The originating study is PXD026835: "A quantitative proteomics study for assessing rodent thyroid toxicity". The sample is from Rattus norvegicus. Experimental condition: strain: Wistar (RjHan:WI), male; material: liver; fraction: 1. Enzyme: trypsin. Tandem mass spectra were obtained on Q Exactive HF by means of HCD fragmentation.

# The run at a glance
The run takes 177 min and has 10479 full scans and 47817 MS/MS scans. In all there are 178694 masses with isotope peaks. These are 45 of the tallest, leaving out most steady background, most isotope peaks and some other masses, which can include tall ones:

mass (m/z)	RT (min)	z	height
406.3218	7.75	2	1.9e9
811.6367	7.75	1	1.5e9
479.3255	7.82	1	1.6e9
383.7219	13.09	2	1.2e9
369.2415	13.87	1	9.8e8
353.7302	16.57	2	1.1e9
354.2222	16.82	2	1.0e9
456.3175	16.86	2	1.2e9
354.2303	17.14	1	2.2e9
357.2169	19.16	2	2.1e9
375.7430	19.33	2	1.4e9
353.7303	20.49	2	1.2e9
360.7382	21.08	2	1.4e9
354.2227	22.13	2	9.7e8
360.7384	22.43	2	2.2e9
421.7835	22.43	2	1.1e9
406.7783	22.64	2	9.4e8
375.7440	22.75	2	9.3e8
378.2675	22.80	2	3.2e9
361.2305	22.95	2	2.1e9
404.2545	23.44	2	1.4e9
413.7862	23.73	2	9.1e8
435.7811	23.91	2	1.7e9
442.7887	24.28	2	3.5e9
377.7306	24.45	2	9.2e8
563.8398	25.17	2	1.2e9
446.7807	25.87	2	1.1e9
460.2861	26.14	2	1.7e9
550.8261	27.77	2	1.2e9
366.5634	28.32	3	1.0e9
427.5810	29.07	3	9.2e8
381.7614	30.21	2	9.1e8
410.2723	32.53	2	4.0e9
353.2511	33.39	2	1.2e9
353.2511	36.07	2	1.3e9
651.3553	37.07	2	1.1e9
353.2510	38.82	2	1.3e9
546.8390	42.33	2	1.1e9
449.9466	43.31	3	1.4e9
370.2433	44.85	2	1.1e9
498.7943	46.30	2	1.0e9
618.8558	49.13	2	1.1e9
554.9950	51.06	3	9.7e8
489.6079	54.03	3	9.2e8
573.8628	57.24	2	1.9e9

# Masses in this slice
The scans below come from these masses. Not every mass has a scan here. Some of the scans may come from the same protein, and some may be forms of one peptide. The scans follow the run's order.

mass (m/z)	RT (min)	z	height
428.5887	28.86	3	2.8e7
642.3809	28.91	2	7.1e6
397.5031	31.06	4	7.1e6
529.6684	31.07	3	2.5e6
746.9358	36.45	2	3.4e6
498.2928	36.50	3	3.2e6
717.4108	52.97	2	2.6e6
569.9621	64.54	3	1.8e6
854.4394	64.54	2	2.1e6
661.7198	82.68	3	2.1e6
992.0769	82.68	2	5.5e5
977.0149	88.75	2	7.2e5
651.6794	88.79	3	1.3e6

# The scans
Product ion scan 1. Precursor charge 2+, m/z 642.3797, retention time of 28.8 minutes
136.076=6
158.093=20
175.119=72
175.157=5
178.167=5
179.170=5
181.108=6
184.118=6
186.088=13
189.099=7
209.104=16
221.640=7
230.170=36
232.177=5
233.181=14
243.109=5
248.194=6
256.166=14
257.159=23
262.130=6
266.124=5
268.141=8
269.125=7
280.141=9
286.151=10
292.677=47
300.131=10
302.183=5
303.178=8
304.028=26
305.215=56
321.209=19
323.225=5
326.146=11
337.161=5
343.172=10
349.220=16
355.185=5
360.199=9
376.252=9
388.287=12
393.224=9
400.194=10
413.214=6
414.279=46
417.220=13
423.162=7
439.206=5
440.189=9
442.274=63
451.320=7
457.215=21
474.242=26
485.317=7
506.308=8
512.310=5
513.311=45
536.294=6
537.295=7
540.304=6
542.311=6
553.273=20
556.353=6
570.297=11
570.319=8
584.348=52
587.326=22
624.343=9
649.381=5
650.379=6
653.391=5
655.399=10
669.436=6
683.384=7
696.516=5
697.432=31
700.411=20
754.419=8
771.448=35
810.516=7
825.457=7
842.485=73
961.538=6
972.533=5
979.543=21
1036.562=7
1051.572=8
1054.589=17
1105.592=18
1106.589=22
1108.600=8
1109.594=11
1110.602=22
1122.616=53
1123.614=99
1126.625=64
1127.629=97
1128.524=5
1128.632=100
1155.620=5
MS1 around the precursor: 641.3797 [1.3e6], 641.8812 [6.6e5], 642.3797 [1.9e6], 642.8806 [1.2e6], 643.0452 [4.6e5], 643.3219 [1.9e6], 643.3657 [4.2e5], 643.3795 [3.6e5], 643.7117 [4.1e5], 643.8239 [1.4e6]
Candidate: (tmtpro)-HAALLGGGQR [0.99]
Fragment assignments:
  158.09 y1-NH3
  175.12 y1
  243.11 int. GGQ
  256.17 int. AAL
  286.15 y2-NH3
  300.13 int. GGGQ
  303.18 y2
  305.22 intact tag
  343.17 y3-NH3
  360.20 y3
  400.19 y4-NH3
  414.28 a1
  417.22 y4
  442.27 b1
  457.22 y5-NH3
  474.24 y5
  485.32 a2
  513.31 b2
  556.35 a3
  570.30 y6-NH3
  584.35 b3
  587.33 y6
  669.44 a4
  683.38 y7-NH3
  697.43 b4
  700.41 y7
  754.42 y8-NH3
  771.45 y8
  810.52 b5
  825.46 y9-NH3
  842.49 y9

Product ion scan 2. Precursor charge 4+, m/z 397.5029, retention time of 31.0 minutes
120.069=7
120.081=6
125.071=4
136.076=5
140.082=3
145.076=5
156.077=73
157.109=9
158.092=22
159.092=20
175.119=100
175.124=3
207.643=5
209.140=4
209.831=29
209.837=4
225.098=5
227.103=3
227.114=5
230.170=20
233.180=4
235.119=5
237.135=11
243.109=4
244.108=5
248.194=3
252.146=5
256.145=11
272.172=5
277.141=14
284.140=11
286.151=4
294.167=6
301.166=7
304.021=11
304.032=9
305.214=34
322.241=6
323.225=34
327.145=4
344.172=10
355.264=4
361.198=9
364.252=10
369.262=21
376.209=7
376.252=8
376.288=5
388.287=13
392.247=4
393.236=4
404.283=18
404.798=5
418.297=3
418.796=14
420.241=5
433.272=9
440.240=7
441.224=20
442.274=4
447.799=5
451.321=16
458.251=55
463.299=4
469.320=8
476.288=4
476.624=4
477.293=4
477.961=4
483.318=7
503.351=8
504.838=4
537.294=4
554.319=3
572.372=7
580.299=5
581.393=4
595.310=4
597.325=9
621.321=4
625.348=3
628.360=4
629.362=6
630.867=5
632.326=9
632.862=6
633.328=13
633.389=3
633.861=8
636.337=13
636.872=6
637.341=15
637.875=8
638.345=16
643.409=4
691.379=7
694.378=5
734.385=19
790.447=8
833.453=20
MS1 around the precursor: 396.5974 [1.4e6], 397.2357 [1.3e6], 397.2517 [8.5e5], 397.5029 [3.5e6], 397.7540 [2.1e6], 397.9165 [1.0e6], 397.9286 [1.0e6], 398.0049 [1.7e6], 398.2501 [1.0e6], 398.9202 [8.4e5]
Candidate: (tmtpro)-K(tmtpro)VHRPWR [0.98]
Fragment assignments:
  157.11 y1-H2O
  158.09 y1-NH3
  159.09 immonium W
  175.12 y1
  305.21 intact tag
  344.17 y2-NH3
  361.20 y2
  369.26 b1++
  376.21 y5++
  393.24 int. VHR
  418.80 b2++
  440.24 y3-H2O
  441.22 y3-NH3
  458.25 y3
  597.33 y4-NH3
  734.39 y5-NH3
  833.45 y6-NH3

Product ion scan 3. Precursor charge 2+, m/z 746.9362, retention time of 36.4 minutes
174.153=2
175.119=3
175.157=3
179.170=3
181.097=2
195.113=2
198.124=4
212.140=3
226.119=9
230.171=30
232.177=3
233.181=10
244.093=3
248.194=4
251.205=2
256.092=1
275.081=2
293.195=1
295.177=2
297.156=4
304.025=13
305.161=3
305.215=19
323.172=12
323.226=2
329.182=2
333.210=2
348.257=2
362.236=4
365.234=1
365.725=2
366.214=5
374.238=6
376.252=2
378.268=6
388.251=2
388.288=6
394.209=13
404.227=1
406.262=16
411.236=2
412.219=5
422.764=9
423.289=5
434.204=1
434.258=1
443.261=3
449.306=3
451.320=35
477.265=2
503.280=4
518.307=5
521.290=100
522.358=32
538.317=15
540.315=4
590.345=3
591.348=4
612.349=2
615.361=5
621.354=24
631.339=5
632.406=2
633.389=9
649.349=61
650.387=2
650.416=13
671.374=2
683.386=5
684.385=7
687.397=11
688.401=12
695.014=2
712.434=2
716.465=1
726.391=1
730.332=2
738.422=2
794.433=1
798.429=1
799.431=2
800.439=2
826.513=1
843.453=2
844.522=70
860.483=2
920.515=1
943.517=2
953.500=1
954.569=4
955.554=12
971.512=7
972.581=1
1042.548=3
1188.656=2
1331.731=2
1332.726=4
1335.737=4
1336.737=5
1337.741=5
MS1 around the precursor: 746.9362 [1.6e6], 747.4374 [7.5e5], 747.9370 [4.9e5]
Candidate: (tmtpro)-TDQPPQAK(tmtpro) [0.99]
Fragment assignments:
  195.11 int. PP
  198.12 int. QP-CO
  226.12 int. QP
  244.09 int. DQ
  297.16 int. PQA
  305.22 intact tag
  323.17 int. QPP
  365.73 y4-NH3++
  374.24 y4++
  378.27 a1
  394.21 int. PPQA
  406.26 b1
  422.76 y5++
  451.32 y1
  503.28 b2-H2O
  521.29 b2
  522.36 y2
  621.35 a3
  631.34 b3-H2O
  632.41 y3-H2O
  633.39 y3-NH3
  649.35 b3
  650.42 y3
  738.42 p-NH3++
  843.45 b5
  844.52 y5
  943.52 a6
  953.50 b6-H2O
  955.55 y6-NH3
  971.51 b6
  972.58 y6
  1042.55 b7

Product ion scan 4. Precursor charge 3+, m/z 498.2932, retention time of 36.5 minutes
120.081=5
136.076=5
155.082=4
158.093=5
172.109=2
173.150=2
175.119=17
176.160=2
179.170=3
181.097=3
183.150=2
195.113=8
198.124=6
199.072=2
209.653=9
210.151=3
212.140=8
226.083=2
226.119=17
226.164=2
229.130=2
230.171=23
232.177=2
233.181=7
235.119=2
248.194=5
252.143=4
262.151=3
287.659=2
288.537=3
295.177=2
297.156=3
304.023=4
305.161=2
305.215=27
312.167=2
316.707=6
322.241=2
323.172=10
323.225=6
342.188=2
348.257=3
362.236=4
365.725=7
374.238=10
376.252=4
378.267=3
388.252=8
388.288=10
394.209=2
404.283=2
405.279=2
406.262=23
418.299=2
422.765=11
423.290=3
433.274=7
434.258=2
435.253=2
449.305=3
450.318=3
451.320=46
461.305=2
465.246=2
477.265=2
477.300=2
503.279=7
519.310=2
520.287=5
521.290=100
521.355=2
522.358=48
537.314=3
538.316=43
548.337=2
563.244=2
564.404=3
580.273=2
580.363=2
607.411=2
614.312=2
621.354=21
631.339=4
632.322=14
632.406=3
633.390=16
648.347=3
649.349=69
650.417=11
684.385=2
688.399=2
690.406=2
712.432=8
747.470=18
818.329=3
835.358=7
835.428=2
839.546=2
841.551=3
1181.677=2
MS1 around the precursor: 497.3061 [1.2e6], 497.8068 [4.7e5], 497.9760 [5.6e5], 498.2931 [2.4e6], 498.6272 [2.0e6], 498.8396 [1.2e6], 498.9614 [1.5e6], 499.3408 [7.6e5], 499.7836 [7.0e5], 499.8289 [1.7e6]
Same neutral mass as scan 3, at another charge and at about the same time. The peaks in common include that scan's b1, b2, b3, y1, y2, y3, y4++ and y5++.
Candidate: (tmtpro)-TDQPPQAK(tmtpro) [0.99]
Fragment assignments:
  195.11 int. PP
  198.12 int. QP-CO
  226.12 int. QP
  226.16 y1++
  297.16 int. PQA
  305.22 intact tag
  323.17 int. QPP
  365.73 y4-NH3++
  374.24 y4++
  378.27 a1
  394.21 int. PPQA
  406.26 b1
  422.77 y5++
  451.32 y1
  503.28 b2-H2O
  521.29 b2
  522.36 y2
  621.35 a3
  631.34 b3-H2O
  632.32 b3-NH3
  632.41 y3-H2O
  633.39 y3-NH3
  649.35 b3
  650.42 y3
  747.47 y4

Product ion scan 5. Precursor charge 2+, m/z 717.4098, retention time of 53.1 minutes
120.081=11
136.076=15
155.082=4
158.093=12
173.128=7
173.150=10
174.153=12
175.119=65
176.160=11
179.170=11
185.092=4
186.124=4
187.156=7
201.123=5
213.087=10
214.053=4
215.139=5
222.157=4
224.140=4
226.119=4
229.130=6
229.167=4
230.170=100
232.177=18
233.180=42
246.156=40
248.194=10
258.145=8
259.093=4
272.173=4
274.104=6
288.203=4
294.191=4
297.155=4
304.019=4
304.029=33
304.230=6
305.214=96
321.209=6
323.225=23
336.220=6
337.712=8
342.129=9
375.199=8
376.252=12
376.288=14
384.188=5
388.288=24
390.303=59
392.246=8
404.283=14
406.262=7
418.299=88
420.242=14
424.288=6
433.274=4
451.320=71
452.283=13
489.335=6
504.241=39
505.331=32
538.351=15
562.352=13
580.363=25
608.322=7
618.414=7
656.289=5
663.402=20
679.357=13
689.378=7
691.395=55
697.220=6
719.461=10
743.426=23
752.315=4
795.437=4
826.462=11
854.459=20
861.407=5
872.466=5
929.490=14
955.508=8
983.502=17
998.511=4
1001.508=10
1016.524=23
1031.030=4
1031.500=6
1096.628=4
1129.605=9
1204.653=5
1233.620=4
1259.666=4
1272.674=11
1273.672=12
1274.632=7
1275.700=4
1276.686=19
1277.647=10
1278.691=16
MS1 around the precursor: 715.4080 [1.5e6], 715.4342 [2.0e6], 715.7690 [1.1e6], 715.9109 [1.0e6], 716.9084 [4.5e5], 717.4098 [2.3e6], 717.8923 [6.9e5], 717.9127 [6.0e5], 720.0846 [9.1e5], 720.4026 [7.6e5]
Candidate: (tmtpro)-LSGEYEK(tmtpro) [0.99]
Fragment assignments:
  136.08 immonium Y
  274.10 int. SGE
  305.21 intact tag
  390.30 a1
  418.30 b1
  451.32 y1
  505.33 b2
  562.35 b3
  580.36 y2
  663.40 a4
  691.40 b4
  743.43 y3
  826.46 a5
  854.46 b5
  872.47 y4
  929.49 y5
  955.51 a6
  983.50 b6
  998.51 y6-H2O
  1016.52 y6
Likely interfering peptide: (tmtpro)-VTLTPDEEAR, 2+, precursor 717.89. Ions: y1 175.12, y2 246.16, y3 375.20, y4 504.24, b3 618.41, b4 719.46, y9 1031.50

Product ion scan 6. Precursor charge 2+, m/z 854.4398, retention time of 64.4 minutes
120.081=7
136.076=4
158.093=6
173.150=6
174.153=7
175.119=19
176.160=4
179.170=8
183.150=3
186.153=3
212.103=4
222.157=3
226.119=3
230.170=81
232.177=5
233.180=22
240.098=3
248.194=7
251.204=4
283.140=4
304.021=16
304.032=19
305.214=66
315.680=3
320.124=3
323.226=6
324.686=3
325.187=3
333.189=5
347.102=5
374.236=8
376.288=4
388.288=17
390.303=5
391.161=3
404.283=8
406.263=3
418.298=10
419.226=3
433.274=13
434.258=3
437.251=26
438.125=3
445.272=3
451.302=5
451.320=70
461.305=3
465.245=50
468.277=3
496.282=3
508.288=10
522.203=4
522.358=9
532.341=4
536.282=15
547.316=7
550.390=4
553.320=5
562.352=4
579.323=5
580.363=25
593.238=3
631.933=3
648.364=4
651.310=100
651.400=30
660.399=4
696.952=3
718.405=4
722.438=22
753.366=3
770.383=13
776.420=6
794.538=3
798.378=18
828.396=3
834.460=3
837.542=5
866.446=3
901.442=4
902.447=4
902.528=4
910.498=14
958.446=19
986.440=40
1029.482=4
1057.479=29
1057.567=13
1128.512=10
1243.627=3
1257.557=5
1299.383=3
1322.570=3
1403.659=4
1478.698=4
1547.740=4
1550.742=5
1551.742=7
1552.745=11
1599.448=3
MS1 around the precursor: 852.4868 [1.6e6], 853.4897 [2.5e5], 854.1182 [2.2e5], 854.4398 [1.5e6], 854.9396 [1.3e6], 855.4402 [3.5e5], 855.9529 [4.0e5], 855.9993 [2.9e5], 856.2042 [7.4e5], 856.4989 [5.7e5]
Candidate: (tmtpro)-C(cam)ADFGMAAEK(tmtpro) [0.99]
Fragment assignments:
  120.08 immonium F
  305.21 intact tag
  320.12 int. DFG
  391.16 int. ADFG
  437.25 a1
  451.32 y1
  465.25 b1
  508.29 a2
  536.28 b2
  562.35 y2-H2O
  580.36 y2
  651.31 b3
  651.40 y3
  722.44 y4
  770.38 a4
  798.38 b4
  910.50 y6
  958.45 a6
  986.44 b6
  1029.48 a7
  1057.48 b7
  1057.57 y7
  1128.51 b8
  1243.63 y9
  1257.56 b9

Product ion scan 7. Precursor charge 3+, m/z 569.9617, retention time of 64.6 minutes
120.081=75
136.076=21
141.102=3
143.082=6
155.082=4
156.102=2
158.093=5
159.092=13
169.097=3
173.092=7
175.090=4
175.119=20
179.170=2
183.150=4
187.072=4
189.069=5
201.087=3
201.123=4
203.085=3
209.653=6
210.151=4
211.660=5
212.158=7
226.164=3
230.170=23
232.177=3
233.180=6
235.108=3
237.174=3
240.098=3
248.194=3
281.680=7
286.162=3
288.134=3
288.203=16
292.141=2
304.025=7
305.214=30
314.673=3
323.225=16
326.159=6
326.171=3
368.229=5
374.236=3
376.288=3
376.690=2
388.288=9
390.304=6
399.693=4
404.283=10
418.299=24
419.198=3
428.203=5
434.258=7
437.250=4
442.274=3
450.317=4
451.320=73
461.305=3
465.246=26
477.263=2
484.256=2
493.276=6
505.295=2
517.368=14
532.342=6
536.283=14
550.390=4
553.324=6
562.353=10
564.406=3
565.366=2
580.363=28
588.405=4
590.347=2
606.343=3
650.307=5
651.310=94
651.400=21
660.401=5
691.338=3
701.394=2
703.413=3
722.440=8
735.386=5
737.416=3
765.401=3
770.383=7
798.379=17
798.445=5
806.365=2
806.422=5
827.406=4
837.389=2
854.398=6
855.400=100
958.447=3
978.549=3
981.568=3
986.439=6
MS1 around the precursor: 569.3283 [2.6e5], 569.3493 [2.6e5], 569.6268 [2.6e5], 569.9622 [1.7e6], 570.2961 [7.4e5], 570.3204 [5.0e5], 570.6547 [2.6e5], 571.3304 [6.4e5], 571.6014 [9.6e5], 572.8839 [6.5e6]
Same neutral mass as scan 6, at another charge and at about the same time. Recurring here: scan 6's b2, b3, b4, b6, y1, y2, y3 and y4.
Candidate: (tmtpro)-C(cam)ADFGMAAEK(tmtpro) [0.99]
Fragment assignments:
  120.08 immonium F
  143.08 int. AA
  173.09 int. AE-CO
  175.09 int. MA-CO
  187.07 int. AD
  189.07 int. GM
  201.09 int. AE
  203.09 int. MA
  226.16 y1++
  281.68 y2-H2O++
  305.21 intact tag
  437.25 a1
  451.32 y1
  465.25 b1
  536.28 b2
  562.35 y2-H2O
  580.36 y2
  651.31 b3
  651.40 y3
  722.44 y4
  770.38 a4
  798.38 b4
  827.41 a5
  837.39 b5-H2O
  855.40 b5
  958.45 a6
  986.44 b6

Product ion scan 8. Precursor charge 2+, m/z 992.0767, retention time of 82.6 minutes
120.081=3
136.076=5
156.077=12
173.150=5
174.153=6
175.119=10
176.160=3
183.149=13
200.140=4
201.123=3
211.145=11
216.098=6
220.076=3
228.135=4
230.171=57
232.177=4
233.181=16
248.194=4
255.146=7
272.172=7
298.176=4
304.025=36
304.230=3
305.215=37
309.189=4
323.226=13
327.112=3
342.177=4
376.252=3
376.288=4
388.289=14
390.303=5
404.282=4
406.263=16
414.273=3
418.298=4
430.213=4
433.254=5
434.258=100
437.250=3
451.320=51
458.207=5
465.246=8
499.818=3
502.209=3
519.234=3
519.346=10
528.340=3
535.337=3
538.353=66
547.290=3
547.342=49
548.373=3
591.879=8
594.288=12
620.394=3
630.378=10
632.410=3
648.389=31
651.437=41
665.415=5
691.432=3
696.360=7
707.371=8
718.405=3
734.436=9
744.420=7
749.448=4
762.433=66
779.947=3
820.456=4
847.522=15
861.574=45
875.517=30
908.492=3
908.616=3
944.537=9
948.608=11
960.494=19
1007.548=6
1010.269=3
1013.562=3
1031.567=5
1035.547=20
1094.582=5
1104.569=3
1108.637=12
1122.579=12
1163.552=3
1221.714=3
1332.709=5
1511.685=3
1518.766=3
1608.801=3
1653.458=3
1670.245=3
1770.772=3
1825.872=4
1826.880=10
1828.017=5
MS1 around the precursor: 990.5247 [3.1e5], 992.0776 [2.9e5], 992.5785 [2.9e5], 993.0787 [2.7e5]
Candidate: (tmtpro)-ELTNIC(cam)SPIISK(tmtpro) [0.99]
Fragment assignments:
  183.15 int. PI-CO
  200.14 int. NI-CO
  201.12 int. IS
  211.15 int. PI
  216.10 int. TN
  228.14 int. NI
  298.18 int. SPI
  305.22 intact tag
  406.26 a1
  434.26 b1
  451.32 y1
  458.21 int. IC(cam)SP
  519.35 a2
  538.35 y2
  547.34 b2
  620.39 a3
  630.38 b3-H2O
  648.39 b3
  651.44 y3
  734.44 a4
  744.42 b4-H2O
  762.43 b4
  847.52 a5
  861.57 y5
  875.52 b5
  948.61 y6
  1007.55 a6
  1035.55 b6
  1094.58 a7
  1104.57 b7-H2O
  1108.64 y7
  1122.58 b7
  1221.71 y8
  1332.71 b9

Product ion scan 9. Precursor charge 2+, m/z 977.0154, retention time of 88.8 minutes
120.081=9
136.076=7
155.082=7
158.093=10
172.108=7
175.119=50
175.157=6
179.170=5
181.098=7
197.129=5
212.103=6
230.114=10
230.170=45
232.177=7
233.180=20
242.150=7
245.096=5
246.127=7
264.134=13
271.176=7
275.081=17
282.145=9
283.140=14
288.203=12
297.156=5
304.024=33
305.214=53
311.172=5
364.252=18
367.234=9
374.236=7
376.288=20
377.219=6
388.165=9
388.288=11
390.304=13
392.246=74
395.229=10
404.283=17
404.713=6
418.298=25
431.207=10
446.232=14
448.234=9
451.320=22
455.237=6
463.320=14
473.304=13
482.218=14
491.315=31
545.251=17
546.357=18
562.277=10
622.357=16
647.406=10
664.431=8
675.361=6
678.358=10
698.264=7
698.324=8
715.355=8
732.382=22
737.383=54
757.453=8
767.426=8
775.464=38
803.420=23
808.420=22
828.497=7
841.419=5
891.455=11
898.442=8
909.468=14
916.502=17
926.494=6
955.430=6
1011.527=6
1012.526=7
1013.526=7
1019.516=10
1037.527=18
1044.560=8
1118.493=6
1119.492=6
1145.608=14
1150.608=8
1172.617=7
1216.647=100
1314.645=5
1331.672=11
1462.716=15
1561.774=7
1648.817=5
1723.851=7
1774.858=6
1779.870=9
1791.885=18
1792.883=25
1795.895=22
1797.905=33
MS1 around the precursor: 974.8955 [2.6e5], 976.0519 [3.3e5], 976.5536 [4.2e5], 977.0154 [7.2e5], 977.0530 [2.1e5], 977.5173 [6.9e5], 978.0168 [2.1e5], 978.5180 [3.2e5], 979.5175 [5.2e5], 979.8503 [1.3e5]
Candidate: (tmtpro)-SVMDATQIAGLNC(cam)LR [0.99]
Fragment assignments:
  158.09 y1-NH3
  175.12 y1
  212.10 int. TQ-H2O
  230.11 int. TQ
  242.15 int. QI
  271.18 y2-NH3
  275.08 int. NC(cam)
  288.20 y2
  305.21 intact tag
  364.25 a1
  388.17 int. LNC(cam)
  392.25 b1
  431.21 y3-NH3
  448.23 y3
  463.32 a2
  473.30 b2-H2O
  491.32 b2
  545.25 y4-NH3
  562.28 y4
  622.36 b3
  675.36 y5
  715.36 y6-NH3
  732.38 y6
  737.38 b4
  803.42 y7
  808.42 b5
  891.46 b6-H2O
  909.47 b6
  916.50 y8
  1019.52 b7-H2O
  1037.53 b7
  1044.56 y9
  1145.61 y10
  1150.61 b8
  1216.65 y11
  1314.65 y12-NH3
  1331.67 y12
  1462.72 y13
  1561.77 y14

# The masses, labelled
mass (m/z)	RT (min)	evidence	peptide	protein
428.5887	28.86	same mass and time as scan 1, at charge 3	(tmtpro)-HAALLGGGQR	Pccb
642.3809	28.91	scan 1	(tmtpro)-HAALLGGGQR	Pccb
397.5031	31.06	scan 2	(tmtpro)-K(tmtpro)VHRPWR	Pccb
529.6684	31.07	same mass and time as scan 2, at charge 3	(tmtpro)-K(tmtpro)VHRPWR	Pccb
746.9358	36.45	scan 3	(tmtpro)-TDQPPQAK(tmtpro)	a variant or close relative of Hspa4
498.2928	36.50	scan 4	(tmtpro)-TDQPPQAK(tmtpro)	a variant or close relative of Hspa4
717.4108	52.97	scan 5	(tmtpro)-LSGEYEK(tmtpro)	Hspa4
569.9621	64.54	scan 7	(tmtpro)-C(cam)ADFGMAAEK(tmtpro)	Pccb
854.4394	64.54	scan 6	(tmtpro)-C(cam)ADFGMAAEK(tmtpro)	Pccb
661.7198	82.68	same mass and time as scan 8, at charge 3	(tmtpro)-ELTNIC(cam)SPIISK(tmtpro)	Hspa4
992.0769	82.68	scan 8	(tmtpro)-ELTNIC(cam)SPIISK(tmtpro)	Hspa4
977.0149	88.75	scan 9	(tmtpro)-SVMDATQIAGLNC(cam)LR	Hspa4
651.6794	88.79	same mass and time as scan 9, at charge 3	(tmtpro)-SVMDATQIAGLNC(cam)LR	Hspa4

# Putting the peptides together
- Scans 1, 2, 6 and 7: 3 peptides of Propionyl-CoA carboxylase beta chain, mitochondrial (Pccb, P07633). These scans cover residues 46-55, 92-101 and 528-534 of its 541 residues.
- Scans 3, 4, 5, 8 and 9: 4 peptides of Heat shock 70 kDa protein 4 (Hspa4, O88600) or of its close relatives.